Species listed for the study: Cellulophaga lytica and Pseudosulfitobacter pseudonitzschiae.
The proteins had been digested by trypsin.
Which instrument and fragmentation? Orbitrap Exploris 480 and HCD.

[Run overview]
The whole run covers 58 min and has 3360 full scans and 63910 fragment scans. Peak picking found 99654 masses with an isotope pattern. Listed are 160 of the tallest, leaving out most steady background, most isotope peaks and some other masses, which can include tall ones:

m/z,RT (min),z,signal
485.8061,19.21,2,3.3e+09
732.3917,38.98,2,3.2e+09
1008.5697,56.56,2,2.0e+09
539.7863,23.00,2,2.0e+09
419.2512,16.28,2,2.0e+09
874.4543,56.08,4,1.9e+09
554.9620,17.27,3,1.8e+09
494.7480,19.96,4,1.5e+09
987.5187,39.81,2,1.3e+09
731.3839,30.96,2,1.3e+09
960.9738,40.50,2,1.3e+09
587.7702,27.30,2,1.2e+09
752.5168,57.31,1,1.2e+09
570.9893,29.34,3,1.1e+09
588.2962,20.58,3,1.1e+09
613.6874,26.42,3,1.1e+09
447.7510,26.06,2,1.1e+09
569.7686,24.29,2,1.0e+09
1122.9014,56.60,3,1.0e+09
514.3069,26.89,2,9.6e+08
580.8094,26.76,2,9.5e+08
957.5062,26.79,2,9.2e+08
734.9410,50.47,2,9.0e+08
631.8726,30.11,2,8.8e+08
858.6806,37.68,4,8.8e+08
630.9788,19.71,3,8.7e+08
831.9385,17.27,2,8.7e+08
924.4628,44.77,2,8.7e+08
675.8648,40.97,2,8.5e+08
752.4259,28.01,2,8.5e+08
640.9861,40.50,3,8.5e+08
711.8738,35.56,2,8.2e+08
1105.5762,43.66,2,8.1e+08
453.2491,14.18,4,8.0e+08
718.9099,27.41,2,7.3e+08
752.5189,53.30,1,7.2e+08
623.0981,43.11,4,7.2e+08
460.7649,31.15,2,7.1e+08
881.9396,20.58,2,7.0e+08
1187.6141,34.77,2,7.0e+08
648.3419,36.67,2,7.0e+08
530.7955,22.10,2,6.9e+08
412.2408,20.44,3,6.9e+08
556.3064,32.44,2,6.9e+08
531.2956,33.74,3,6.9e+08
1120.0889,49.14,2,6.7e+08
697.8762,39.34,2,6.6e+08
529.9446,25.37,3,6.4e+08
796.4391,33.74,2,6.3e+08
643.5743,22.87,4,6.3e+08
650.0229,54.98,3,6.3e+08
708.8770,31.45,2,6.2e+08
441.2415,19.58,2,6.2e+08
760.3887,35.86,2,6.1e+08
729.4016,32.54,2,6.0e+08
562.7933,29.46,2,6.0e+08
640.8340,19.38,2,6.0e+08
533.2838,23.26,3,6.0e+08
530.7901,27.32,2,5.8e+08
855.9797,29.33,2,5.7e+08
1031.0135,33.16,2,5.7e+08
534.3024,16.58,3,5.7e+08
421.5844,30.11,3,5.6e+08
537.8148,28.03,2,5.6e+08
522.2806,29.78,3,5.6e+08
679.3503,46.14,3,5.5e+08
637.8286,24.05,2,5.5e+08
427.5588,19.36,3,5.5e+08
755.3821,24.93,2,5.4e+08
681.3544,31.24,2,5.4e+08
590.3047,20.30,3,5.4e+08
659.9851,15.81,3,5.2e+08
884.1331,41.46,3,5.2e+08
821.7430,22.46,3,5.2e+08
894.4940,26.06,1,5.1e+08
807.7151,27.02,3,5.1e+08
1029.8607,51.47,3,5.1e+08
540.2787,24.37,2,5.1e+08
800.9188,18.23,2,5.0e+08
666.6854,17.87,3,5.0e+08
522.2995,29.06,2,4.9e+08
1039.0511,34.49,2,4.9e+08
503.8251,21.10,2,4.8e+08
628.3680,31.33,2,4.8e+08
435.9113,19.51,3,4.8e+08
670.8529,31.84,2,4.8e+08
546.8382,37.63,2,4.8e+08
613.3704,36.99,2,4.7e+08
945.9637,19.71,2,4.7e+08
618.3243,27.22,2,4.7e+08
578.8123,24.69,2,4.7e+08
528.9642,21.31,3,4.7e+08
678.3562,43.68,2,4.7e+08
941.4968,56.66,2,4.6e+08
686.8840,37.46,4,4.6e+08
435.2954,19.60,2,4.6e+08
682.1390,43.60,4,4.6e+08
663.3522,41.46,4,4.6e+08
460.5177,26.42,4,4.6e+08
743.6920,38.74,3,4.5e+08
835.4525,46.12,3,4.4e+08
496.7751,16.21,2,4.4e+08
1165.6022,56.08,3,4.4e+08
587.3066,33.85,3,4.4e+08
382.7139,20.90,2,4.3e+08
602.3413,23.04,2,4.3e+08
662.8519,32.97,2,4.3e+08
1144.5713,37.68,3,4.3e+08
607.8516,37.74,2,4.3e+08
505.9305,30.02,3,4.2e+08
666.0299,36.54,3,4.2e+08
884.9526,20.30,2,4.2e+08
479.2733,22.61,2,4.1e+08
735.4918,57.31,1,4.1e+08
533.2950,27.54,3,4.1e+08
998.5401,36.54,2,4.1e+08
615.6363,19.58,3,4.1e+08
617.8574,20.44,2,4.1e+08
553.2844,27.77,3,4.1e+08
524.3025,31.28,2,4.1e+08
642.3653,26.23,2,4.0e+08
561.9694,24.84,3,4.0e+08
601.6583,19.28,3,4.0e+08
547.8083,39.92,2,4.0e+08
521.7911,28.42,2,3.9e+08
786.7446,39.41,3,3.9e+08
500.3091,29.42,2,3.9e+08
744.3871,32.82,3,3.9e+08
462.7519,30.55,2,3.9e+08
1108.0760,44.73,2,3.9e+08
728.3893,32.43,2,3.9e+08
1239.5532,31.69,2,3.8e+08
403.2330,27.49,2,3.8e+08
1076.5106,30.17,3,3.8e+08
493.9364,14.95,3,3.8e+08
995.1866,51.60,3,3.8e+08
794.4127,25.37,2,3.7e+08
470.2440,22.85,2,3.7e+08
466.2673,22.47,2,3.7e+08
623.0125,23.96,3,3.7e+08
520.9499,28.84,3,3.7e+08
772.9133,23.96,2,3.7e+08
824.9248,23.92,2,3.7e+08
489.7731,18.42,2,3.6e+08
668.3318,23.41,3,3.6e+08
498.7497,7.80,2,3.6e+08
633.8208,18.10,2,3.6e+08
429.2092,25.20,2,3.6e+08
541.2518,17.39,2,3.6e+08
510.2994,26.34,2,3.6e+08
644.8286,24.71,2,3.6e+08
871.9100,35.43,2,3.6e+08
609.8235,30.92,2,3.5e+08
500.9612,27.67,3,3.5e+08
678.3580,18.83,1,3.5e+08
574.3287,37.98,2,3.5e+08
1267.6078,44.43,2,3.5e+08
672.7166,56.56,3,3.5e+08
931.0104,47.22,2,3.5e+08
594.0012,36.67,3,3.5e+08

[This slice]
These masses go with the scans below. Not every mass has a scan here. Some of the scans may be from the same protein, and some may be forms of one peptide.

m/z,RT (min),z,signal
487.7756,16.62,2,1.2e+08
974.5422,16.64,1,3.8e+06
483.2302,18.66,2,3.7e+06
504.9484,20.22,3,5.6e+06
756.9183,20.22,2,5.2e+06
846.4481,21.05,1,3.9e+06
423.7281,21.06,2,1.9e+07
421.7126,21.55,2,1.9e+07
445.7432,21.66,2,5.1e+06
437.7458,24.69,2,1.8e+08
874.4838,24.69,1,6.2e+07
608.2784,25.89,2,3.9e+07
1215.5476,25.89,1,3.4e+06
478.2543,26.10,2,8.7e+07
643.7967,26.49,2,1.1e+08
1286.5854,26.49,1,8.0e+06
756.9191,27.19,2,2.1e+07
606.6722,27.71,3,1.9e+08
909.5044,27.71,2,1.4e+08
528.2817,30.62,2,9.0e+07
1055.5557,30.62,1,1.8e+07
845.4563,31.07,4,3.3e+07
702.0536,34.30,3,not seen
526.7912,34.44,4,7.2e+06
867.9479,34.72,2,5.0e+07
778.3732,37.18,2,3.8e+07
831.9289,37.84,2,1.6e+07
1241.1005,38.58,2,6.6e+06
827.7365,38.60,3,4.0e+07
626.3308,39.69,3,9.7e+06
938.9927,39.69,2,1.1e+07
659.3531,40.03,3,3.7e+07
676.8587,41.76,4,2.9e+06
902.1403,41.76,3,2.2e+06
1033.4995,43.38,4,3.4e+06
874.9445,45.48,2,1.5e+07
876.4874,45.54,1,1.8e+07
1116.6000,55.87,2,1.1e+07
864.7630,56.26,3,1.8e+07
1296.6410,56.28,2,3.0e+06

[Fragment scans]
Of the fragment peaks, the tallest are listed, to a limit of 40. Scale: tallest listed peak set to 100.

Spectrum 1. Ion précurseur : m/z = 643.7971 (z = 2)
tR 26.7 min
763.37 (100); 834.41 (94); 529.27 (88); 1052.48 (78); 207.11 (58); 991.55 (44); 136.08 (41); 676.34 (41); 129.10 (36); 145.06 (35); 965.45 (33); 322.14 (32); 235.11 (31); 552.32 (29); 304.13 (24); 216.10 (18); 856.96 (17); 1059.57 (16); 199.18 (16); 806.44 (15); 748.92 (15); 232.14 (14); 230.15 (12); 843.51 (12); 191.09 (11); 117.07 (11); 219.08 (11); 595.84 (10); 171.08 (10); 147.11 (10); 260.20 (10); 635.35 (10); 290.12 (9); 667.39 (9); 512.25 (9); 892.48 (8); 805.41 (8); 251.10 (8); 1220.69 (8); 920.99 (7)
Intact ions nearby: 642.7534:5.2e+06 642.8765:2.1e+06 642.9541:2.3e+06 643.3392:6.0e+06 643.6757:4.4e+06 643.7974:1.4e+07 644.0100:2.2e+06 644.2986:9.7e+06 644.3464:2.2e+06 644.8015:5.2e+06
Assigned peaks: y2 232.14, y5 529.27, y6 676.34, y7 763.37, y8 834.41, y9 965.45, y10 1052.48, b2 235.11, b3 322.14, y5-NH3 512.25, b3-H2O 304.13, a2 207.11, int. SM-CO 191.09, int. SM 219.08, int. YS 251.10, int. SMA 290.12, imm. Y 136.08
Top hit: AYSMASFPAEGR (99%)

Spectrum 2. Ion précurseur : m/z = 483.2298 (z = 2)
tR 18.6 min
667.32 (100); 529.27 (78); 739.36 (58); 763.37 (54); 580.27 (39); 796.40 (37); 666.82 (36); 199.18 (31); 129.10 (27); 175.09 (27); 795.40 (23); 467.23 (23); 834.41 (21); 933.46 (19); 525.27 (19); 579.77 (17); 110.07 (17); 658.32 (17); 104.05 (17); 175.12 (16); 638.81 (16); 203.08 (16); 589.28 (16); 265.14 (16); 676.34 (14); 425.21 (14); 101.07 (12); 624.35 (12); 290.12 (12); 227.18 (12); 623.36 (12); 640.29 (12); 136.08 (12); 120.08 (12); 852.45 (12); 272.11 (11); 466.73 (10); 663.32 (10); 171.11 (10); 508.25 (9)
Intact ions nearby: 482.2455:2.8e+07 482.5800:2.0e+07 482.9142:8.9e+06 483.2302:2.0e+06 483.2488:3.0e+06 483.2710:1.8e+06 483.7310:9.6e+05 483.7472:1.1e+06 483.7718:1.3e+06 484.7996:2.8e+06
Against scan 1, the neutral mass is about 321.13 Da lighter. Shared peaks include scan 1's y5, y6, y7 and y8.
Assigned peaks: y1 175.12, y5 529.27, y5++ 265.14, y6 676.34, y7 763.37, y8 834.41, b2 203.08, b3 290.12, b3-H2O 272.11, a2 175.09, imm. M 104.05, imm. F 120.08
Top hit: MASFPAEGR (99%)

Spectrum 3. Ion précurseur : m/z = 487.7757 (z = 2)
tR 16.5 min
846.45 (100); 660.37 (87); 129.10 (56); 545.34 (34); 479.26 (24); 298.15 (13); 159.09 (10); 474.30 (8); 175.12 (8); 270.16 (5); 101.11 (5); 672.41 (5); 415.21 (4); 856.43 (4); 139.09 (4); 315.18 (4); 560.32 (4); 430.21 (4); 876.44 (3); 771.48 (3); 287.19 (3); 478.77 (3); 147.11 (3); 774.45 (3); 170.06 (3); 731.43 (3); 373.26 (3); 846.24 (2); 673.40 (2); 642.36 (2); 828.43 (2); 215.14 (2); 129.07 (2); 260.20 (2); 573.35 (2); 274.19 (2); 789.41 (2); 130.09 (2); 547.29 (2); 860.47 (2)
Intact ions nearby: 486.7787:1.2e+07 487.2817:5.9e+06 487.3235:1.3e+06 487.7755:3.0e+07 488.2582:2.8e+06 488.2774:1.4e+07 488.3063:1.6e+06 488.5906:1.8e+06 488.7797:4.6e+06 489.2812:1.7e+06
Assigned peaks: y1 175.12, y2 274.19, y3 373.26, y4 474.30, y5 545.34, y6 660.37, y7 846.45, b2 315.18, b3 430.21, y6-H2O 642.36, y7-H2O 828.43, y7-NH3++ 415.21, b2-NH3 298.15, a1 101.11, a2 287.19, precursor-H2O++ 478.77, precursor-NH3++ 479.26, imm. W 159.09
Top hit: KWDATVVR (99%)

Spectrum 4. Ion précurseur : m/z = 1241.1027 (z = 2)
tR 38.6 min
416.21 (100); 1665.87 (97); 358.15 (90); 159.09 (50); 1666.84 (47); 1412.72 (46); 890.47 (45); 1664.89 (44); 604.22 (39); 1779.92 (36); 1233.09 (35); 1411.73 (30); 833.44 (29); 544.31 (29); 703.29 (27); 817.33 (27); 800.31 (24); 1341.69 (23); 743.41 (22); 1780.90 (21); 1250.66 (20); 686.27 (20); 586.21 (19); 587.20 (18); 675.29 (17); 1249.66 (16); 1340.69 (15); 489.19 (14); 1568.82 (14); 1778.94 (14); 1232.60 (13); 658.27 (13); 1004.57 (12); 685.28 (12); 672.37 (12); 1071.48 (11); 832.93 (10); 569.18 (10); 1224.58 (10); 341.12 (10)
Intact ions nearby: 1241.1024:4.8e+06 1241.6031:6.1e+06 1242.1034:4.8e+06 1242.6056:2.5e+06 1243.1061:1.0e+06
Assigned peaks: y4 416.21, y5 544.31, y6 672.37, y7 743.41, y8 890.47, y12 1340.69, y13 1411.73, y16++ 832.93, b3 358.15, b4 489.19, b5 604.22, b6 703.29, b7 817.33, b3-NH3 341.12, b5-H2O 586.21, b5-NH3 587.20, b6-H2O 685.28, b6-NH3 686.27, b7-NH3 800.31, a6 675.29, precursor-NH3++ 1232.60, imm. W 159.09, precursor-NH3++ isotope 1233.09, y12 isotope 1341.69, y13 isotope 1412.72
Top hit: NGWMDVNPGVASSYIFAQKPGDK (99%)

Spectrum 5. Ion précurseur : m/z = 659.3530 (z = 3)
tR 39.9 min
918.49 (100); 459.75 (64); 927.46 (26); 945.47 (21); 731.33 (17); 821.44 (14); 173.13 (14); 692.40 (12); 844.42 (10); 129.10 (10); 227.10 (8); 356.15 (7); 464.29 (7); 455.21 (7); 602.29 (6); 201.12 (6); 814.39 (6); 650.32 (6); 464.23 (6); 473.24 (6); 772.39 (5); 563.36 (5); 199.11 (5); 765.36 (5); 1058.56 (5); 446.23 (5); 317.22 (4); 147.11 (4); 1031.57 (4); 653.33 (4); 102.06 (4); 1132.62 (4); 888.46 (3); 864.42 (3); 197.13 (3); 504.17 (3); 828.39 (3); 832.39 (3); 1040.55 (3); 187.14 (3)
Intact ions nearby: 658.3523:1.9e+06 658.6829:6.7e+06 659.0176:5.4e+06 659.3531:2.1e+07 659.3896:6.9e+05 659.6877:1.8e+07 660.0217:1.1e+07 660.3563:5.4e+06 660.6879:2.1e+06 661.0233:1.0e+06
Assigned peaks: y1 147.11, y3 317.22, y4 464.29, y5 563.36, y6 692.40, y7 821.44, y8 918.49, y8++ 459.75, y9 1031.57, y10 1132.62, b6 731.33, b7 844.42, b8 945.47, b8++ 473.24, b9 1058.56, y1-H2O 129.10, b8-H2O 927.46, b8-H2O++ 464.23, b9-H2O 1040.55, int. PE-CO 199.11, int. PE 227.10, int. PEE 356.15, int. PEEV 455.21, int. QDME 504.17
Top hit: VKQDMEITIPEEVFGIK (99%)

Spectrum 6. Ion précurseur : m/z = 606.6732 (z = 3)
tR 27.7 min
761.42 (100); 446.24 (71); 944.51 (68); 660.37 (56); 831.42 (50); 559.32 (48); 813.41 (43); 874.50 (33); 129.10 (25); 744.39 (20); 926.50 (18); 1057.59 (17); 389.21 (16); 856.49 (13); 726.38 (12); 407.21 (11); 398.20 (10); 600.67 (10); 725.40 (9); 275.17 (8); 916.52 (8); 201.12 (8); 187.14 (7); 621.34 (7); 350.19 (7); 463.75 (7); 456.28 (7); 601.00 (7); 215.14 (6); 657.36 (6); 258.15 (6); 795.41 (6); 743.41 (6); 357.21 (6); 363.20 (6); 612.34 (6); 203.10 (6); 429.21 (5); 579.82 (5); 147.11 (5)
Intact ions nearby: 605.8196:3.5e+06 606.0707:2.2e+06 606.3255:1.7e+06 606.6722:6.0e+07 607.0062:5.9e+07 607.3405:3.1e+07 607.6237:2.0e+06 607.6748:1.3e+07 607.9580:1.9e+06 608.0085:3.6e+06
Assigned peaks: y1 147.11, y2 275.17, y3 389.21, y4 446.24, y5 559.32, y6 660.37, y7 761.42, y8 874.50, b3 357.21, b4 456.28, b7 657.36, b8 744.39, b9 831.42, b10 944.51, b11 1057.59, b12++ 579.82, y1-H2O 129.10, y2-NH3 258.15, y4-NH3 429.21, y7-H2O 743.41, y8-H2O 856.49, b8-H2O 726.38, b9-H2O 813.41, b9-H2O++ 407.21, b10-H2O 926.50, b10-H2O++ 463.75, b13-H2O++ 621.34, a10 916.52, precursor-H2O+++ 600.67, precursor-NH3+++ 601.00, int. LT-CO 187.14, int. SL 201.12, int. TT 203.10, int. LT 215.14
Top hit: KVEVGSGSSLLTTLGNQK (99%)

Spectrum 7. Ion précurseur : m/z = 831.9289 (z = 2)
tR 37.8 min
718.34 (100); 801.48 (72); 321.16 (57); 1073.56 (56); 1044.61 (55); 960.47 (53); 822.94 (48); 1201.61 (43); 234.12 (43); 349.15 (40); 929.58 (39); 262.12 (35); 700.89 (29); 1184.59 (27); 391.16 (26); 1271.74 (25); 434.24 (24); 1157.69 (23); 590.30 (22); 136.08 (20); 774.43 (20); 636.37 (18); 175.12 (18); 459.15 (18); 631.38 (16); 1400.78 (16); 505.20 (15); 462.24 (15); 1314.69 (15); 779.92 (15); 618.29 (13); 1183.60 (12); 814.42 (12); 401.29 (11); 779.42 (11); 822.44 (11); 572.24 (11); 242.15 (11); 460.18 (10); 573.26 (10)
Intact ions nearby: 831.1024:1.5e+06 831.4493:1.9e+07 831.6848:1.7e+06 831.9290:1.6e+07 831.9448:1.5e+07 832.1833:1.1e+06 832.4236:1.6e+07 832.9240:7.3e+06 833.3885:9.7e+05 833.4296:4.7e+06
Assigned peaks: y6 718.34, y8 960.47, y9 1073.56, y10 1201.61, y11 1314.69, b4 349.15, b5 462.24, b6 590.30, y10-H2O 1183.60, y10-NH3 1184.59, b6-NH3 573.26, b8-H2O 814.42, a4 321.16, a5 434.24, int. PECE 459.15, int. PECEI 572.24, imm. Y 136.08
Top hit: AGGYIQIEIPECEIK (90%)

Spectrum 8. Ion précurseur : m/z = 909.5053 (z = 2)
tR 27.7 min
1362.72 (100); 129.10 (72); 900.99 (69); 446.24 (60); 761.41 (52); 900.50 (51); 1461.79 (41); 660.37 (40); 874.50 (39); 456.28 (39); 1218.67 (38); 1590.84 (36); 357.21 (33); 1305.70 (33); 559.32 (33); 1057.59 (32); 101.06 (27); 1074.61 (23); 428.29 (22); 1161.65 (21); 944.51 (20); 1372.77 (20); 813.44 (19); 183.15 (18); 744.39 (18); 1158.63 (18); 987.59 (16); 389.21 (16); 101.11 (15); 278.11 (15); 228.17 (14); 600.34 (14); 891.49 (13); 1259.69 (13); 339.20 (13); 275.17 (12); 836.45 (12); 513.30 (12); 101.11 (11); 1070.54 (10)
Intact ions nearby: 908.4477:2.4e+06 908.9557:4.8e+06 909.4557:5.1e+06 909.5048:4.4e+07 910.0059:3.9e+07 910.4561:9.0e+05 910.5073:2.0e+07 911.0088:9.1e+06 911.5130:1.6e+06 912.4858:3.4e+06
The same neutral mass as scan 6, in a different charge state and at about the same time. Shared peaks include that scan's b11, y2, y3, y4, y5, y6, y7 and y8.
Assigned peaks: y2 275.17, y3 389.21, y4 446.24, y5 559.32, y6 660.37, y7 761.41, y8 874.50, y9 987.59, y10 1074.61, y11 1161.65, y12 1218.67, y13 1305.70, y14 1362.72, y15 1461.79, y16 1590.84, b2 228.17, b3 357.21, b4 456.28, b5 513.30, b6 600.34, b8 744.39, b10 944.51, b11 1057.59, b12 1158.63, b13 1259.69, b14 1372.77, b17++ 836.45, y1-H2O 129.10, b3-H2O 339.20, a1 101.11, a4 428.29, precursor-H2O++ 900.50, precursor-NH3++ 900.99
Top hit: KVEVGSGSSLLTTLGNQK (99%)

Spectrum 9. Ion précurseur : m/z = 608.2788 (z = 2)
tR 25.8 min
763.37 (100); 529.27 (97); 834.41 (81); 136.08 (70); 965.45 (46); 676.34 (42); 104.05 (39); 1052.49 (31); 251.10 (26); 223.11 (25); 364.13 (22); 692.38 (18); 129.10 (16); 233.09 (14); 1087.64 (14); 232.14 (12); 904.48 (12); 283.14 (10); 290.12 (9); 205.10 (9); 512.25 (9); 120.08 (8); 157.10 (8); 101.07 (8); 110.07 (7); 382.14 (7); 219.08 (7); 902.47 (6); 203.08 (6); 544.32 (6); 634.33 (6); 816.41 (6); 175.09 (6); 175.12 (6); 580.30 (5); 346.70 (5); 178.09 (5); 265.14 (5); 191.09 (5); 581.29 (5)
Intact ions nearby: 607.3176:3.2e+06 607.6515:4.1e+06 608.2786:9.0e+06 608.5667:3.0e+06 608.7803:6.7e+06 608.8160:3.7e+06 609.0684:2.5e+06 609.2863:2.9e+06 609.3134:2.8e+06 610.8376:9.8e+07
Against scan 1, the neutral mass is about 71.04 Da lighter. Recurring here: that scan's y2, y5, y6, y7, y8, y9 and y10. Moved by the same mass: scan 1's b3 to 251.10 (b2 here).
Assigned peaks: y1 175.12, y2 232.14, y5 529.27, y5++ 265.14, y6 676.34, y7 763.37, y8 834.41, y9 965.45, y10 1052.49, b2 251.10, b3 382.14, y5-NH3 512.25, b2-H2O 233.09, b3-H2O 364.13, a2 223.11, int. MA-CO 175.09, int. SM-CO 191.09, int. MA 203.08, int. SM 219.08, int. SMA 290.12, imm. M 104.05, imm. F 120.08, imm. Y 136.08
Top hit: YSMASFPAEGR (99%)

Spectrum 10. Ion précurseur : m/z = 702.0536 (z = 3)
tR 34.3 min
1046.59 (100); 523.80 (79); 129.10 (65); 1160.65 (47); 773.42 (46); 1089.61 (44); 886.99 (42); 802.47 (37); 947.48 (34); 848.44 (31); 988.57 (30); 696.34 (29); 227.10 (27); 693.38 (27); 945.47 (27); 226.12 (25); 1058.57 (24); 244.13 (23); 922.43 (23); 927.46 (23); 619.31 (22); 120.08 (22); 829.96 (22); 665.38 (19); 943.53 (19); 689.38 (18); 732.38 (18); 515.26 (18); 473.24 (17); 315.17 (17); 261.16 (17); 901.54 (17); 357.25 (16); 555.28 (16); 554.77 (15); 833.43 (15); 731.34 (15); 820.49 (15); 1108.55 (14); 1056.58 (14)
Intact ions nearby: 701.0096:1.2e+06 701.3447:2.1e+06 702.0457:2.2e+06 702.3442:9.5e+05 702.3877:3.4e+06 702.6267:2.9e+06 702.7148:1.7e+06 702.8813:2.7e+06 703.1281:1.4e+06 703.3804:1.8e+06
Compared with scan 5, the neutral mass is about 128.10 Da heavier. Shared peaks include scan 5's b6, b8, b8++ and b9. Moved by the same mass, divided by the ion's charge: scan 5's y6 to 820.49 (y7 here), y8 to 1046.59 (y9 here), y8++ to 523.80 (y9++ here).
Assigned peaks: y7 820.49, y9 1046.59, y9++ 523.80, b6 731.34, b8 945.47, b8++ 473.24, b9 1058.57, y1-H2O 129.10, b8-H2O 927.46, imm. F 120.08
Top hit: VKQDMEITIPEEVFGIKK (60%); other (40%)

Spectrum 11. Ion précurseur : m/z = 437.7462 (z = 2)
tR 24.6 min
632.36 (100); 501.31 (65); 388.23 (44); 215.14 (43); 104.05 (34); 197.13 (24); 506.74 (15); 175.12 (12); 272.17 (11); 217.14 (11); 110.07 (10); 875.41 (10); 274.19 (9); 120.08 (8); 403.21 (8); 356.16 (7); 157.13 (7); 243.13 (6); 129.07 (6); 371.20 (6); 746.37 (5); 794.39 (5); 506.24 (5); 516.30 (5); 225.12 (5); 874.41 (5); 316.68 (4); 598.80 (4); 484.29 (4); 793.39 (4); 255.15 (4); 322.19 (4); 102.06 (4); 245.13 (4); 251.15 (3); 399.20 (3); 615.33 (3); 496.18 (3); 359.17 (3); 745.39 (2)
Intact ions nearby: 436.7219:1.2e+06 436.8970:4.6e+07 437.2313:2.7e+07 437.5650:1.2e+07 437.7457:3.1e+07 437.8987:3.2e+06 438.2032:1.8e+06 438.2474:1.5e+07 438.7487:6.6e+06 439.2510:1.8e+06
Assigned peaks: y1 175.12, y2 274.19, y3 388.23, y4 501.31, y5 632.36, y5++ 316.68, b2 243.13, y3-NH3 371.20, y4-NH3 484.29, y5-NH3 615.33, b2-H2O 225.12, b3-H2O 356.16, a1 102.06, a2 215.14, int. IM-CO 217.14, int. IM 245.13, int. MLN 359.17, imm. M 104.05
Top hit: EIMLNVR (99%)

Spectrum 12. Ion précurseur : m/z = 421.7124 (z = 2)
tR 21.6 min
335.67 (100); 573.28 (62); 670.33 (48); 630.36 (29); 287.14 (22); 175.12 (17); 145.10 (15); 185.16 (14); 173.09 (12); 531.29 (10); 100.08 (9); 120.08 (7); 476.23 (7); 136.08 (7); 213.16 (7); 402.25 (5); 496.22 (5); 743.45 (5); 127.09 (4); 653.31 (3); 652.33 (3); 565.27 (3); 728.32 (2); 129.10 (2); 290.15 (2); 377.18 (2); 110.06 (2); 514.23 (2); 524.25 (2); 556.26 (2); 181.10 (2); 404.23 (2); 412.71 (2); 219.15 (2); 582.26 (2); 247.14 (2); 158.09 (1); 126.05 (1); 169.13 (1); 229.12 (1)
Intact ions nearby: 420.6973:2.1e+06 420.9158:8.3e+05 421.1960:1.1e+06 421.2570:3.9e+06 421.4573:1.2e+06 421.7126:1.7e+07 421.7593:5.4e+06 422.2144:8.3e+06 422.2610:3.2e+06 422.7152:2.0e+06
Assigned peaks: y1 175.12, y2 290.15, y3 476.23, y4 573.28, y4++ 287.14, y5 670.33, y5++ 335.67, b2 173.09, y1-NH3 158.09, y4-NH3 556.26, a2 145.10, precursor-H2O++ 412.71, int. PPWD 496.22
Top hit: ATPPWDR (99%)

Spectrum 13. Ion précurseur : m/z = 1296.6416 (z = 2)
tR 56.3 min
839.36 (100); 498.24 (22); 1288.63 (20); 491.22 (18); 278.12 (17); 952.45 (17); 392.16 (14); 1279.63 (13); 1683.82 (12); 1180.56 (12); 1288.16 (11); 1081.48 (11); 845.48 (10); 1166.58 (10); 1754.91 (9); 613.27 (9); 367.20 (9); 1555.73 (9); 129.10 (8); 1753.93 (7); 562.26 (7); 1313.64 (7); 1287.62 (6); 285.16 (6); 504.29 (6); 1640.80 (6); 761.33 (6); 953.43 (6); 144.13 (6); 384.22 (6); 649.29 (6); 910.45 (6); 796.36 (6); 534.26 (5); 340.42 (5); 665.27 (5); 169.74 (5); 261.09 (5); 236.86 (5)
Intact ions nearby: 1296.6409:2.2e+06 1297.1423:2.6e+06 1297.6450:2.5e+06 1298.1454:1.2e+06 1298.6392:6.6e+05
Assigned peaks: y3 367.20, y4 498.24, y5 613.27, y7 839.36, y8 952.45, y9 1081.48, y10 1180.56, y11 1279.63, y13 1555.73, y14 1683.82, b2 278.12, b3 392.16, b4 491.22, b5 562.26, b6 649.29, b7 796.36, b10 1166.58, b11 1313.64, b14 1640.80, b15 1753.93, y1-H2O 129.10, b2-NH3 261.09, precursor-H2O++ 1287.62, int. NVA 285.16, b15 isotope 1754.91
Top hit: NYNVASFIKEFVVEIPEDMGYK (99%)

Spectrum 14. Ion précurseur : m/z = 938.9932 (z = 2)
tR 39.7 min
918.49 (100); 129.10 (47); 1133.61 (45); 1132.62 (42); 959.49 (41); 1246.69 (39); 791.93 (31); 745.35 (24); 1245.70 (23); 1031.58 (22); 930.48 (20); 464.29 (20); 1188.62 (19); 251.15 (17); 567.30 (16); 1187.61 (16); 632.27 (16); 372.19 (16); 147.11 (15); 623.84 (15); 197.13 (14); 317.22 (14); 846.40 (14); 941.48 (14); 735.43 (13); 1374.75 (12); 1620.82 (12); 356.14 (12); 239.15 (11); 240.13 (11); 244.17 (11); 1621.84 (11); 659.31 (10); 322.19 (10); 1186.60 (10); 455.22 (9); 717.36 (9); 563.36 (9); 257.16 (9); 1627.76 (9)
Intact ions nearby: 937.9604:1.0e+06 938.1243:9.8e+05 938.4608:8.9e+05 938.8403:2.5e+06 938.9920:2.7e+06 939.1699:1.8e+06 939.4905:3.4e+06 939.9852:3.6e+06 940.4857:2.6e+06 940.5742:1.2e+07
Relative to scan 5, this peptide measures about 99.07 Da lighter. Recurring here: scan 5's y1, y3, y4, y5, y8, y9 and y10. Moved by the same mass: scan 5's b6 to 632.27 (b5 here), b7 to 745.35 (b6 here), b8 to 846.40 (b7 here), b9 to 959.49 (b8 here).
Assigned peaks: y1 147.11, y3 317.22, y4 464.29, y5 563.36, y8 918.49, y9 1031.58, y10 1132.62, y11 1245.70, y12 1374.75, y14 1620.82, b2 257.16, b3 372.19, b5 632.27, b6 745.35, b7 846.40, b8 959.49, y1-H2O 129.10, b2-H2O 239.15, b2-NH3 240.13, b8-H2O 941.48, a6 717.36, precursor-NH3++ 930.48, int. PEE 356.14, int. PEEV 455.22, int. PEEVFG 659.31
Top hit: KQDMEITIPEEVFGIK (99%)

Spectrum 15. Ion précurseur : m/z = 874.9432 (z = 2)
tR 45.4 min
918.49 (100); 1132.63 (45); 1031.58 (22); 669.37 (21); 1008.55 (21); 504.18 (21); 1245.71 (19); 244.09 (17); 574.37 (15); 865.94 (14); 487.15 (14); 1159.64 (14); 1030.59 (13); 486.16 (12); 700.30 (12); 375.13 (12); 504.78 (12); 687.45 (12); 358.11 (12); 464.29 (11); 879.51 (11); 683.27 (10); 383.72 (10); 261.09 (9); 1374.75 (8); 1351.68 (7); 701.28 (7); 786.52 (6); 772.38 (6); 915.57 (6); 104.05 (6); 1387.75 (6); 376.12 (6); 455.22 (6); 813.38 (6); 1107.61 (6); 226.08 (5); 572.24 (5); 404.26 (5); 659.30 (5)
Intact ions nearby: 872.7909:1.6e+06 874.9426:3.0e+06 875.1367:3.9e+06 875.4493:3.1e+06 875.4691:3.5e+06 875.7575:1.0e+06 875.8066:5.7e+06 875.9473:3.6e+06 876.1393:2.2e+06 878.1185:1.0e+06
Compared with scan 14, this peptide measures about 128.10 Da lighter. Shared peaks include scan 14's y4, y8, y9, y10, y11 and y12. Shifted by that mass: that scan's b3 to 244.09 (b2 here), b5 to 504.18 (b4 here).
Assigned peaks: y4 464.29, y8 918.49, y9 1031.58, y10 1132.63, y11 1245.71, y12 1374.75, b2 244.09, b3 375.13, b4 504.18, b2-H2O 226.08, b3-NH3 358.11, b4-H2O 486.16, b4-NH3 487.15, b6-H2O 700.30, b6-NH3 701.28, b7-H2O 813.38, precursor-H2O++ 865.94, int. ME 261.09, int. DME 376.12, int. PEEV 455.22, imm. M 104.05
Top hit: QDMEITIPEEVFGIK (99%)
Probable second peptide in the scan: NVRGELPLEVEDLEDEVLGLKTR [z=3] - y3 404.26, y5 574.37, b6 669.37, y6 687.45, y7 786.52, b8 879.51, y8 915.57, b9 1008.55, y9 1030.59, b10 1107.61, y10 1159.64, b12 1351.68, y12 1387.75

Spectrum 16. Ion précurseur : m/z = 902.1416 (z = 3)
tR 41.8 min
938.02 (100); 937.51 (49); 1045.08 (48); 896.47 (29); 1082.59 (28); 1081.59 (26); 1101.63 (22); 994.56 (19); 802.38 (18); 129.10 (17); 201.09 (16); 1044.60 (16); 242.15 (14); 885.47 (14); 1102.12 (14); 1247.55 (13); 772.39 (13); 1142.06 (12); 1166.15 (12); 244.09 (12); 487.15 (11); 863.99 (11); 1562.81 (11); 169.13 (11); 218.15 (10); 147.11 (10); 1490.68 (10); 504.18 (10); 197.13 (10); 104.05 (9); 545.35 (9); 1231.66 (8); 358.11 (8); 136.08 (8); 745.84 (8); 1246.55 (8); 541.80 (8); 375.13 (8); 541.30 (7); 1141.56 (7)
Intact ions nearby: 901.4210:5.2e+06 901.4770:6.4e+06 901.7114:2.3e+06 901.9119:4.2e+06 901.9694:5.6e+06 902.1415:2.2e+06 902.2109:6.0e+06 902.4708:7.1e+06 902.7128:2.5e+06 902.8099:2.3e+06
Against scan 15, the neutral mass is about 955.53 Da heavier. Recurring here: that scan's b2, b3 and b4.
Assigned peaks: y5 545.35, y16++ 937.51, y18++ 1044.60, b2 244.09, b3 375.13, b4 504.18, b3-NH3 358.11, b4-NH3 487.15, precursor-NH3+++ 896.47, imm. M 104.05, y16++ isotope 938.02
Top hit: QDMEITIPEEVFGIKKWDATVVR (90%)

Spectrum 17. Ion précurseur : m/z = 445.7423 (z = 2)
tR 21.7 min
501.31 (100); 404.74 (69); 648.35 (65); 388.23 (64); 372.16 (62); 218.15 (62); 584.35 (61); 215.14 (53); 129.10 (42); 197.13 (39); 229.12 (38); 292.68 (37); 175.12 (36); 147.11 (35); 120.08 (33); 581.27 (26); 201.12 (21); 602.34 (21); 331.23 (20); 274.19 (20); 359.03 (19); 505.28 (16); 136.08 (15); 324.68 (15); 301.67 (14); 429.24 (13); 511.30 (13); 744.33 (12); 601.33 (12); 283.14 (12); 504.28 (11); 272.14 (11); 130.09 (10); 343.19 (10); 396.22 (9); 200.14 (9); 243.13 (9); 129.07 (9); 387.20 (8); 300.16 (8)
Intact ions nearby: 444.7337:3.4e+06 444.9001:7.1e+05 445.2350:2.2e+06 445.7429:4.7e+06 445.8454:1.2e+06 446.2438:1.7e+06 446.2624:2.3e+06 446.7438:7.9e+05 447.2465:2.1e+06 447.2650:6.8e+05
Against scan 11, the neutral mass is about 15.99 Da heavier. Shared peaks include that scan's b2, y1, y2, y3 and y4. Shifted by that mass, divided by the ion's charge: that scan's y5 to 648.35, y5++ to 324.68.
Assigned peaks: y1 175.12, y2 274.19, y3 388.23, y4 501.31, y5 648.35, y5++ 324.68, b2 243.13, y5-CH4SO 584.35, y5-CH4SO++ 292.68, b3-H2O 372.16, a2 215.14
Top hit: EIM(+15.99)LNVR (99%)

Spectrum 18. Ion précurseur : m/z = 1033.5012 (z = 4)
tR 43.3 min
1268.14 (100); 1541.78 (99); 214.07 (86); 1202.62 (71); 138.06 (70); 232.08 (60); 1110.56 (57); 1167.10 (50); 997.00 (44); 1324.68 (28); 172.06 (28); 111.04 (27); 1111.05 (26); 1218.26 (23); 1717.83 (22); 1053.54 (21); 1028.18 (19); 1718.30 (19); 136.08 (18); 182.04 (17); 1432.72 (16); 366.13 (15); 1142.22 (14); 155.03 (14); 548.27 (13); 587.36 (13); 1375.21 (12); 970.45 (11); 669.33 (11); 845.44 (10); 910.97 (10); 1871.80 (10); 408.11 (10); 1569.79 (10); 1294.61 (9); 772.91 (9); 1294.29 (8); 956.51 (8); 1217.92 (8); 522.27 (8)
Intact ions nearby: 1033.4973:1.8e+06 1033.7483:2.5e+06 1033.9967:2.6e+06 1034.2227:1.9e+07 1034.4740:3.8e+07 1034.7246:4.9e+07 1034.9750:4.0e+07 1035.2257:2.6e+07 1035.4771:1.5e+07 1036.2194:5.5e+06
Assigned peaks: y5 587.36, y30+++ 1217.92, b3 366.13, imm. Y 136.08, y30+++ isotope 1218.26
Top hit: YSDIDITAHPEEHETPDKFQAEWDKFNLWPLVMK via the M+1 peak (45%); other (55%)

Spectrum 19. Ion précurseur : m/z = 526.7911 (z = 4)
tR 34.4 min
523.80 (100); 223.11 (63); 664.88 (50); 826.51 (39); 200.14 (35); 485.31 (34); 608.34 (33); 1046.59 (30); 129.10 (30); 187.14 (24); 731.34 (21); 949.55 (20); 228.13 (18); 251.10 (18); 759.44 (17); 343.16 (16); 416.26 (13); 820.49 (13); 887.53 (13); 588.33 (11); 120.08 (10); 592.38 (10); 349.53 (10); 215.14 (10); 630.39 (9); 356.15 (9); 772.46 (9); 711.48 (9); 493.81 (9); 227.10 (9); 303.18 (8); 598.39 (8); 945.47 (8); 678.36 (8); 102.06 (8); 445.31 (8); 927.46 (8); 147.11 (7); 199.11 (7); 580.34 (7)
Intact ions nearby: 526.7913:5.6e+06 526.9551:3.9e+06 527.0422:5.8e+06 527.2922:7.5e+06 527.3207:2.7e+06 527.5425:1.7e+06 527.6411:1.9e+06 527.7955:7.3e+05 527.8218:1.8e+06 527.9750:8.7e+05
Compared with scan 5, this peptide measures about 128.10 Da heavier. Shared peaks include scan 5's b6, b8 and y1. Shifted by that mass, divided by the ion's charge: scan 5's y3 to 445.31 (y4 here), y4 to 592.38 (y5 here), y6 to 820.49 (y7 here), y8 to 1046.59 (y9 here), y8++ to 523.80 (y9++ here).
Assigned peaks: y1 147.11, y4 445.31, y5 592.38, y7 820.49, y9 1046.59, y9++ 523.80, y9+++ 349.53, y10++ 580.34, b6 731.34, b8 945.47, y1-H2O 129.10, b8-H2O 927.46, int. PEE 356.15, imm. E 102.06, imm. F 120.08
Top hit: VKQDMEITIPEEVFGIKK (90%)

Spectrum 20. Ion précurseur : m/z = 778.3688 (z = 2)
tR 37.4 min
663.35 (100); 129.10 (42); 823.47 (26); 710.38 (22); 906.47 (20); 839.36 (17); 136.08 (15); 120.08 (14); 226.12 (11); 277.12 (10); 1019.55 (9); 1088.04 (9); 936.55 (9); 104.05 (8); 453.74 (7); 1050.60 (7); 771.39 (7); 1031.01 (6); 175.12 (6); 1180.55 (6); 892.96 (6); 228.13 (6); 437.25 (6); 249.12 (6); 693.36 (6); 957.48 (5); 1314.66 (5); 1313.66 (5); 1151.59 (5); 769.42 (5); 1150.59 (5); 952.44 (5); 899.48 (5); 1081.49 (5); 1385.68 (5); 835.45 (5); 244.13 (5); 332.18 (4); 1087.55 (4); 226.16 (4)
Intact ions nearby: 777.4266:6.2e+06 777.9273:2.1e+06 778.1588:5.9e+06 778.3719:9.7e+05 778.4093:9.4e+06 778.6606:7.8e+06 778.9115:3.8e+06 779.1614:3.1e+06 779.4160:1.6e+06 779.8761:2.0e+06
Against scan 13, the neutral mass is about 1036.55 Da lighter. Recurring here: that scan's y7, y8, y9 and y10.
Assigned peaks: y7 839.36, y8 952.44, y9 1081.49, y10 1180.55, b2 277.12, y1-H2O 129.10, a2 249.12, imm. M 104.05, imm. F 120.08, imm. Y 136.08
Top hit: EFVVEIPEDMGYK (90%)
Probable second peptide in the scan: KPQIENILNFEDKGVAYMIKDPEVYR [z=4] - y1 175.12, b2 226.16, y3 437.25, y5 663.35, b6 710.38, b7 823.47, y7 906.47, b8 936.55, y8 1019.55, b9 1050.60, y9 1150.59

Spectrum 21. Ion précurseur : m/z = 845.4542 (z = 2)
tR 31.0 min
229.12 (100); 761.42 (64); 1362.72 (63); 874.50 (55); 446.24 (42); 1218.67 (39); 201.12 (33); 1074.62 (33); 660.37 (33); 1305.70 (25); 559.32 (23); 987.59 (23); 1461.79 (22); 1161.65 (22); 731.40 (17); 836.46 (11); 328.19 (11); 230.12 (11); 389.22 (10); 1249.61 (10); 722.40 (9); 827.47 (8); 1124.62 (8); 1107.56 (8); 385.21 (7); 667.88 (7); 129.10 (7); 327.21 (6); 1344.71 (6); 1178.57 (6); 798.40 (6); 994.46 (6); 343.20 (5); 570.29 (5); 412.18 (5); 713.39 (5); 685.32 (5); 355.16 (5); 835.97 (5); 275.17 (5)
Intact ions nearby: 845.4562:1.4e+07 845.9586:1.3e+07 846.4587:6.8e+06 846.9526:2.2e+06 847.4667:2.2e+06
Compared with scan 8, the neutral mass is about 128.10 Da lighter. Shared peaks include that scan's y8, y9, y10, y11, y12, y13, y14 and y15. Moved by the same mass: scan 8's b3 to 229.12 (b2 here), b4 to 328.19 (b3 here), b5 to 385.21 (b4 here).
Assigned peaks: y2 275.17, y3 389.22, y4 446.24, y5 559.32, y6 660.37, y7 761.42, y8 874.50, y9 987.59, y10 1074.62, y11 1161.65, y12 1218.67, y13 1305.70, y14 1362.72, y15 1461.79, y15++ 731.40, b2 229.12, b3 328.19, b4 385.21, y1-H2O 129.10, y14-H2O 1344.71, y15-H2O++ 722.40, b8-H2O 685.32, b9-H2O 798.40, a2 201.12
Top hit: VEVGSGSSLLTTLGNQK (99%)

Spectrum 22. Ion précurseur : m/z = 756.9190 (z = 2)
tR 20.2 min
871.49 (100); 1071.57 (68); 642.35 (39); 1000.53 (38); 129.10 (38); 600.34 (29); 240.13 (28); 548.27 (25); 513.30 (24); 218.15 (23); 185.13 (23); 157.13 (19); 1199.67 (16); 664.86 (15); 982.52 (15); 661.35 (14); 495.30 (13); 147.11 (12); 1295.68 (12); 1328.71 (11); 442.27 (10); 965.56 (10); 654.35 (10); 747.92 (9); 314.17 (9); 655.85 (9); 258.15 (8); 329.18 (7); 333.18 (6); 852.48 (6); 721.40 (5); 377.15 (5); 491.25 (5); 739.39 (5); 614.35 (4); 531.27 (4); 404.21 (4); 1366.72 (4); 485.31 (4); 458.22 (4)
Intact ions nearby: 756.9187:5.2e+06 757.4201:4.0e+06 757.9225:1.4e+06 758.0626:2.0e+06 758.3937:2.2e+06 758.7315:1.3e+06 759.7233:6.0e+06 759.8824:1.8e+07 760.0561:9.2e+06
Assigned peaks: y1 147.11, y3 333.18, y6 661.35, b8 739.39, b9 852.48, b14 1366.72, y1-H2O 129.10, y2-H2O 258.15, y13-NH3 1295.68, b8-H2O 721.40, precursor-H2O++ 747.92
Top hit: LSPSGPVTITINGEK (85%); LSPSGPVTIITNGEK (5%)
The order of two neighbouring residues is in doubt.

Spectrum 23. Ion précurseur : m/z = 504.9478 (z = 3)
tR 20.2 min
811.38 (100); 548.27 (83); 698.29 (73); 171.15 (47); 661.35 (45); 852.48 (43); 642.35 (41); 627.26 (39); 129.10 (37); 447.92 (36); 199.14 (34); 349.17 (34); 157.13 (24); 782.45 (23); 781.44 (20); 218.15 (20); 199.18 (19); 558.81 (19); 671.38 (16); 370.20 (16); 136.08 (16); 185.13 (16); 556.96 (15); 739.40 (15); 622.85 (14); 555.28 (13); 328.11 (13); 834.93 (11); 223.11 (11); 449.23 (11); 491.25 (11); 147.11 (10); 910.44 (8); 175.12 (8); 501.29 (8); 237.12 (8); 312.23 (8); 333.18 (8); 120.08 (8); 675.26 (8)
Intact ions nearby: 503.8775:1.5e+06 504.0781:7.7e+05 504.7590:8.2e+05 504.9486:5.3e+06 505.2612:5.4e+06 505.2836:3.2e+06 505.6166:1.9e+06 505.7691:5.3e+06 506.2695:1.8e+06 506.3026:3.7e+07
Same neutral mass as scan 22, in a different charge state and at about the same time. Shared peaks include that scan's b8, b9, y1, y3 and y6.
Assigned peaks: y1 147.11, y3 333.18, y6 661.35, b8 739.40, b9 852.48, y1-H2O 129.10
Top hit: LSPSGPVTITINGEK (85%); LSPSGPVTIITNGEK (5%)
The order of two neighbouring residues is in doubt.

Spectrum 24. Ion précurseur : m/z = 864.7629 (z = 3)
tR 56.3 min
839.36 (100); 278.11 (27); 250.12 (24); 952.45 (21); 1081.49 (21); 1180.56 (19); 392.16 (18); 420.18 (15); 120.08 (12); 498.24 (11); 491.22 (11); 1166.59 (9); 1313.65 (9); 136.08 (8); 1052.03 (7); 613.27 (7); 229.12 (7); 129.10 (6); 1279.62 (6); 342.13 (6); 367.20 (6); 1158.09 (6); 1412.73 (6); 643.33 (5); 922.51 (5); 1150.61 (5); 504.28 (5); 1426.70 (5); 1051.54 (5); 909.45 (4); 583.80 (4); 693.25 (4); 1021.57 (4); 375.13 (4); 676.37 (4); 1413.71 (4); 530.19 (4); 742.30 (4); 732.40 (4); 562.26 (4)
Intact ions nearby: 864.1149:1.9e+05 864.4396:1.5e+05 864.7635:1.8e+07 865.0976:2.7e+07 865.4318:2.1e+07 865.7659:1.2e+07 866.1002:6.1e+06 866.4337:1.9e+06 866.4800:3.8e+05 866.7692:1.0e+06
The same neutral mass as scan 13, at another charge and at about the same time. Shared peaks include that scan's y3, y4, y5, y7, y8, y9, y10 and y11.
Assigned peaks: y3 367.20, y4 498.24, y5 613.27, y6 742.30, y7 839.36, y7++ 420.18, y8 952.45, y9 1081.49, y10 1180.56, y11 1279.62, y12 1426.70, y20++ 1158.09, b2 278.11, b3 392.16, b4 491.22, b5 562.26, b8 909.45, b10 1166.59, b10++ 583.80, b11 1313.65, b12 1412.73, y1-H2O 129.10, b3-NH3 375.13, a2 250.12, int. VE 229.12, int. PED 342.13, int. KEFV 504.28, int. PEDMG 530.19, imm. F 120.08, imm. Y 136.08
Top hit: NYNVASFIKEFVVEIPEDMGYK (99%)

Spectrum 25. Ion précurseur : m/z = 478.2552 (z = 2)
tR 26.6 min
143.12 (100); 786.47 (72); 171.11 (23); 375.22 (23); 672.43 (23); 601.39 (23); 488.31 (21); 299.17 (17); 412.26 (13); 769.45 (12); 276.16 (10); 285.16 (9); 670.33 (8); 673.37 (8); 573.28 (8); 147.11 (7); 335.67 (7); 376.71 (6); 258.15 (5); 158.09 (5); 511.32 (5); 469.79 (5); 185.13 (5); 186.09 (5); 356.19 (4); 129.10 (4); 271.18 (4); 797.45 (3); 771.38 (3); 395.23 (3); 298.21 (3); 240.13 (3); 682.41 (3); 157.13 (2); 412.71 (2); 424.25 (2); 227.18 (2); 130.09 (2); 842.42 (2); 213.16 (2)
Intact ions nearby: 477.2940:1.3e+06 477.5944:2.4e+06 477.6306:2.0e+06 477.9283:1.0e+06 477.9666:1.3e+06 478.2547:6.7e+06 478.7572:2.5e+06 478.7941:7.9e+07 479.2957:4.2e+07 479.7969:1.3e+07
Against scan 12, this peptide measures about 113.09 Da heavier. The peaks in common include scan 12's y4, y5 and y5++.
Assigned peaks: y4 573.28, y5 670.33, y5++ 335.67, y6 771.38, y7 842.42, b2 185.13, y1-NH3 158.09, y7-H2O++ 412.71, a2 157.13
Top hit: IATPPWDR (90%)
Probable second peptide in the scan: GINALIVEK [z=2] - y1 147.11, b2 171.11, y2 276.16, b3 285.16, b4 356.19, y3 375.22, y4 488.31, y5 601.39, y6 672.43, y7 786.47

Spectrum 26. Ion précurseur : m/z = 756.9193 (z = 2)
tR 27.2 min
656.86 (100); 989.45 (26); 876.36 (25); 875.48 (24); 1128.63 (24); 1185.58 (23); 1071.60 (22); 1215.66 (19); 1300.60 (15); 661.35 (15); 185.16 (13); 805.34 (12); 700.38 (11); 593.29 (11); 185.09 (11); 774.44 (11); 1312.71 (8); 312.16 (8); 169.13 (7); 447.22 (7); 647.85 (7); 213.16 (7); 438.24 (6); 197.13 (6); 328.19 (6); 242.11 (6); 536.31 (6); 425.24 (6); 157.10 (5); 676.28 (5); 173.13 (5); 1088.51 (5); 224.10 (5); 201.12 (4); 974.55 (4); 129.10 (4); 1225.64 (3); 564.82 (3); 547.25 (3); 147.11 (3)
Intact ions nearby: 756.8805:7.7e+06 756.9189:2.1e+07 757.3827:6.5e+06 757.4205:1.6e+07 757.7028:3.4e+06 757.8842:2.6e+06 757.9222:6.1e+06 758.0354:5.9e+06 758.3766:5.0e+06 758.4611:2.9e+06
Assigned peaks: y1 147.11, y4 447.22, y6 661.35, y7 774.44, y8 875.48, y9 974.55, y10 1071.60, y10++ 536.31, y11 1128.63, y11++ 564.82, y12 1215.66, y13 1312.71, y13++ 656.86, y14++ 700.38, b2 201.12, y1-H2O 129.10, y13-H2O++ 647.85, a2 173.13, int. SP-CO 157.10, int. PV-CO 169.13, int. SP 185.09, int. PV 197.13, int. PSG-H2O 224.10, int. PSG 242.11, int. PSGPV 438.24
Top hit: LSPSGPVTITINGEK (99%)

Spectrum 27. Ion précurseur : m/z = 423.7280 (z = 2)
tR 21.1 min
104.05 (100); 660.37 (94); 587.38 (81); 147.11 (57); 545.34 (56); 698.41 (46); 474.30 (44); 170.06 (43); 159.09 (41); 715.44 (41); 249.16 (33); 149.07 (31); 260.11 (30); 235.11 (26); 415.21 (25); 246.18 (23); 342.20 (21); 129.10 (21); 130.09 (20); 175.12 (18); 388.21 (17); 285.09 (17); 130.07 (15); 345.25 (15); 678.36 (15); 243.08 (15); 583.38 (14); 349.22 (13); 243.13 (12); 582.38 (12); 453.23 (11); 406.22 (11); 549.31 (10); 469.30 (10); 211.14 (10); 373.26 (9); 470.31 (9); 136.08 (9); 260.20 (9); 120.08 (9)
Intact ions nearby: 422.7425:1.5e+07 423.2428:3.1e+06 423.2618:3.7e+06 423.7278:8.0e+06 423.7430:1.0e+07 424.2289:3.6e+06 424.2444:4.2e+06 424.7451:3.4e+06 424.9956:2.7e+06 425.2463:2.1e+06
Compared with scan 3, this peptide measures about 128.10 Da lighter. Recurring here: scan 3's y1, y3, y4, y5 and y6.
Assigned peaks: y1 175.12, y3 373.26, y4 474.30, y5 545.34, y6 660.37, precursor-NH3++ 415.21, imm. W 159.09
Top hit: WDATVVR (99%)

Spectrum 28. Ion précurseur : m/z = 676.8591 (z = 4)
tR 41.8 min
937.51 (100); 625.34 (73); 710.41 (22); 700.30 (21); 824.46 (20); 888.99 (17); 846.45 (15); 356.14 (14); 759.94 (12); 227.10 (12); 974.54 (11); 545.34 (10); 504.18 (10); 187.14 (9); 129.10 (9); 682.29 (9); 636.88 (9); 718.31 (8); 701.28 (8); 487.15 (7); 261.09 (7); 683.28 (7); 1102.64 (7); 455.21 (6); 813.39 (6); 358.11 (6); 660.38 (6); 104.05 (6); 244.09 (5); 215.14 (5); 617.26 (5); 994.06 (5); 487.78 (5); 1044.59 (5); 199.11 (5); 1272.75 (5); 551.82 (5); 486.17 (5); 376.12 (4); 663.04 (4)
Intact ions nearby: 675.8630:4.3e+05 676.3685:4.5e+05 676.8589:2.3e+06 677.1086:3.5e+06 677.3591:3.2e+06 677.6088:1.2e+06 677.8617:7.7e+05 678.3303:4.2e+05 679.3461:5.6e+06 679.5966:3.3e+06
The same neutral mass as scan 16, in a different charge state and at about the same time. Shared peaks include scan 16's b2, b4, y5, y16++ and y18++.
Assigned peaks: y5 545.34, y7 846.45, y8 974.54, y8++ 487.78, y9 1102.64, y9++ 551.82, y11 1272.75, y11++ 636.88, y12++ 710.41, y13++ 759.94, y14++ 824.46, y15++ 888.99, y16++ 937.51, y16+++ 625.34, y17++ 994.06, y17+++ 663.04, y18++ 1044.59, b2 244.09, b4 504.18, b5 617.26, b6 718.31, b3-NH3 358.11, b4-H2O 486.17, b4-NH3 487.15, b6-H2O 700.30, b6-NH3 701.28, b7-H2O 813.39, int. IT-CO 187.14, int. PE-CO 199.11, int. IT 215.14, int. PE 227.10, int. ME 261.09, int. PEE 356.14, int. DME 376.12, int. PEEV 455.21, imm. M 104.05
Top hit: QDMEITIPEEVFGIKKWDATVVR (99%)

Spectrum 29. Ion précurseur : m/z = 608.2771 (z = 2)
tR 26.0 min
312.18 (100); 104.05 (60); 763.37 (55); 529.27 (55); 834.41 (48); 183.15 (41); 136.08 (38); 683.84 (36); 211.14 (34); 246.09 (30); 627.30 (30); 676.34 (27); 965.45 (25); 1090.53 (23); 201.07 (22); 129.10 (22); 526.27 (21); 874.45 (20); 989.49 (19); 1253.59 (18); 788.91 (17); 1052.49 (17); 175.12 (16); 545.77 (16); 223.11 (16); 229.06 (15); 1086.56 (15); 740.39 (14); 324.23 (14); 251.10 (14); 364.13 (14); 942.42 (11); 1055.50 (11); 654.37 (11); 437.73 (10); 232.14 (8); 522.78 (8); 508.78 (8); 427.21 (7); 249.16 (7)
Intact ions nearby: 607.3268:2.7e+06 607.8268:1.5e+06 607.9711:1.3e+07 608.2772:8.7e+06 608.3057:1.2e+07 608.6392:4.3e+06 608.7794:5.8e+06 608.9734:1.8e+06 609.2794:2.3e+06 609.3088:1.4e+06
The same precursor as scan 9 and at about the same time. The peaks in common include that scan's y1, y2, y5, y6, y7, y8, y9 and y10.
Assigned peaks: y1 175.12, y2 232.14, y5 529.27, y6 676.34, y7 763.37, y8 834.41, y9 965.45, y10 1052.49, b2 251.10, b3-H2O 364.13, a2 223.11, imm. M 104.05, imm. Y 136.08
Top hit: YSMASFPAEGR (99%)

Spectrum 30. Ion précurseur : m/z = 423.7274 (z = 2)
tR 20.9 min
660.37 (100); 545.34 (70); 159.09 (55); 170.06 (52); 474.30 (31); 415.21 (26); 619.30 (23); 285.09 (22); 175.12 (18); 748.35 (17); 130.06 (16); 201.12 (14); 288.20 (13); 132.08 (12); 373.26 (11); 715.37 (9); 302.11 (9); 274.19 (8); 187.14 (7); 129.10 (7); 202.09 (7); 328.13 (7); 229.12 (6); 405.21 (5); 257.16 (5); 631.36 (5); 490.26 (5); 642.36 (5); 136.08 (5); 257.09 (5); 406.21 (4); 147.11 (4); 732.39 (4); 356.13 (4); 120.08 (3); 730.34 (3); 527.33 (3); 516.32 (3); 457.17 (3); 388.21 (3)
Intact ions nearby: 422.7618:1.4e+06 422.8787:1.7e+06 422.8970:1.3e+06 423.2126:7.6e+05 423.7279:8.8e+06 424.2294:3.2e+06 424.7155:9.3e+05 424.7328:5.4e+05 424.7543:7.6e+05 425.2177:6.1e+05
Same precursor as scan 27 and at about the same time. Recurring here: scan 27's y1, y3, y4, y5 and y6.
Assigned peaks: y1 175.12, y2 274.19, y3 373.26, y4 474.30, y5 545.34, y6 660.37, b2 302.11, y2-NH3 257.16, y5-H2O 527.33, y6-H2O 642.36, precursor-NH3++ 415.21, int. TV 201.12, imm. W 159.09
Top hit: WDATVVR (99%)

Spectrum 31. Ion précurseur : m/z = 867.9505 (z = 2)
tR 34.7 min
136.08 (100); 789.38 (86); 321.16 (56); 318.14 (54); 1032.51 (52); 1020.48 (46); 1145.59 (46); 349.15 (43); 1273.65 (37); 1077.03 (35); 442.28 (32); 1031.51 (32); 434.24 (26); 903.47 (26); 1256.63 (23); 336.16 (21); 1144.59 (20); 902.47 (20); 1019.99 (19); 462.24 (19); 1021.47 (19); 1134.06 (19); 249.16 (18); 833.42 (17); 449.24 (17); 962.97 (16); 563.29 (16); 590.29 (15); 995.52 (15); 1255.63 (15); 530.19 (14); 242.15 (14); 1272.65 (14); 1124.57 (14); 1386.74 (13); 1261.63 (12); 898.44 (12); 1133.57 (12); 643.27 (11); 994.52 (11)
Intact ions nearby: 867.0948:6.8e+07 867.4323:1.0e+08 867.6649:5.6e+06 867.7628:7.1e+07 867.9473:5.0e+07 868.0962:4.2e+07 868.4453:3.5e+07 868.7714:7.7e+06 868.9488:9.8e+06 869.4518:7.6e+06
Assigned peaks: y4 563.29, y6 789.38, y7 902.47, y8 1031.51, y9 1144.59, y10 1272.65, b4 349.15, b5 462.24, b6 590.29, y10-NH3 1255.63, a4 321.16, a5 434.24, int. PEC[+71.0371]E 530.19, int. PEC[+71.0371]EI 643.27, imm. Y 136.08, y7 isotope 903.47, y8 isotope 1032.51, y9 isotope 1145.59, y10-NH3 isotope 1256.63, y10 isotope 1273.65
Top hit: AGGYIQIEIPEC[+71.0371]EIK via the M+1 peak (90%)

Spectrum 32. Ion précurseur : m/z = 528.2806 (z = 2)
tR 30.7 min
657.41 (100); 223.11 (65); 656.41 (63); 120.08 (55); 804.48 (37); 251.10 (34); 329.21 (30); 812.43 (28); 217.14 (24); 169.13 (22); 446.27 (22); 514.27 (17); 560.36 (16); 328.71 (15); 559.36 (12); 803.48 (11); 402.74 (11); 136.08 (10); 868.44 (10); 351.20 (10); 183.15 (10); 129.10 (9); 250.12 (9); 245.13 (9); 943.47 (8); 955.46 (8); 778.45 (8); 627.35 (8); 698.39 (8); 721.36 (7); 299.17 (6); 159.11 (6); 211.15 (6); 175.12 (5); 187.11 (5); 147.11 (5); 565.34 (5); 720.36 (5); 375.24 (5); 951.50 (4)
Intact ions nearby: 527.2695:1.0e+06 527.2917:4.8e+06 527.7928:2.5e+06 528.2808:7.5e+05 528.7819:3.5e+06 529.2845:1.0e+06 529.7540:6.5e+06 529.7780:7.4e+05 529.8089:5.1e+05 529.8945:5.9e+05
Assigned peaks: y1 147.11, y5 565.34, y7 778.45, y1-H2O 129.10, a2 250.12, imm. F 120.08, imm. Y 136.08
Top hit: NYNVASFIK (90%)
Probable second peptide in the scan: SYFPIAVTR [z=2] - y1 175.12, b2 251.10, y3 375.24, y4 446.27, y5 559.36, y6 656.41, y7 803.48

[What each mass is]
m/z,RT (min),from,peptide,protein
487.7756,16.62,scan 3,KWDATVVR,nqrF
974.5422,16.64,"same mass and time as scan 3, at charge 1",KWDATVVR,nqrF
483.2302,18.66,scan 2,MASFPAEGR,nqrF
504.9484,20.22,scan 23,LSPSGPVTITINGEK,nqrF
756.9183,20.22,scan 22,LSPSGPVTITINGEK,nqrF
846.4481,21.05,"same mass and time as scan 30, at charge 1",WDATVVR,nqrF
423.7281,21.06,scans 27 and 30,WDATVVR,nqrF
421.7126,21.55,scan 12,ATPPWDR,nqrF
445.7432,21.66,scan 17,EIM(+15.99)LNVR,nqrF
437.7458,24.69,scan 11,EIMLNVR,nqrF
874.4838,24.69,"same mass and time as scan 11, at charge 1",EIMLNVR,nqrF
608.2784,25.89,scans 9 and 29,YSMASFPAEGR,nqrF
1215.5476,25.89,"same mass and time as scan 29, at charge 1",YSMASFPAEGR,nqrF
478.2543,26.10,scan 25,IATPPWDR,nqrF
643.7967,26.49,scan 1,AYSMASFPAEGR,nqrF
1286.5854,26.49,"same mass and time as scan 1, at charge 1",AYSMASFPAEGR,nqrF
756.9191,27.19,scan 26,LSPSGPVTITINGEK,nqrF
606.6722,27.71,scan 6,KVEVGSGSSLLTTLGNQK,nqrF
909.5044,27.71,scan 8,KVEVGSGSSLLTTLGNQK,nqrF
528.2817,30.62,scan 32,NYNVASFIK,nqrF
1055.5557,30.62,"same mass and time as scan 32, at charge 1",NYNVASFIK,nqrF
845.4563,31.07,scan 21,VEVGSGSSLLTTLGNQK,nqrF
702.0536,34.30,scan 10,VKQDMEITIPEEVFGIKK (uncertain),"nqrF, if the peptide is right"
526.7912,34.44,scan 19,VKQDMEITIPEEVFGIKK,nqrF
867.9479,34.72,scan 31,AGGYIQIEIPEC[+71.0371]EIK via the M+1 peak,nqrF
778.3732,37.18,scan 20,EFVVEIPEDMGYK,nqrF
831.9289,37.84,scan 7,AGGYIQIEIPECEIK,nqrF
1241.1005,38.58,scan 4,NGWMDVNPGVASSYIFAQKPGDK,nqrF
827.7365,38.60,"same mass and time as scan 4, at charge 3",NGWMDVNPGVASSYIFAQKPGDK,nqrF
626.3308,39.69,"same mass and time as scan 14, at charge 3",KQDMEITIPEEVFGIK,nqrF
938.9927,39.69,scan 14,KQDMEITIPEEVFGIK,nqrF
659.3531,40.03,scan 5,VKQDMEITIPEEVFGIK,nqrF
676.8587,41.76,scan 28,QDMEITIPEEVFGIKKWDATVVR,nqrF
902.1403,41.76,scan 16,QDMEITIPEEVFGIKKWDATVVR,nqrF
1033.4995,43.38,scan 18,YSDIDITAHPEEHETPDKFQAEWDKFNLWPLVMK via the M+1 peak (only a guess),"nqrF, if the peptide is right"
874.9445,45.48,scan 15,QDMEITIPEEVFGIK,nqrF
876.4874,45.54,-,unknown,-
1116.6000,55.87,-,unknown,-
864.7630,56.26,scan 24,NYNVASFIKEFVVEIPEDMGYK,nqrF
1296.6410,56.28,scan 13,NYNVASFIKEFVVEIPEDMGYK,nqrF

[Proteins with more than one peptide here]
- Scans 1, 2, 3, 4, 5, 6, 7, 8, 9, 11, 12, 13, 14, 15, 16, 17, 19, 20, 21, 22, 23, 24, 25, 26, 27, 28, 29, 30, 31 and 32: 21 peptides of Na(+)-translocating NADH-quinone reductase subunit F (nqrF, F0RB60). These scans cover residues 36-68, 120-181, 223-249 and 252-274 of its 435 residues. Scans 10 and 18 may belong here too.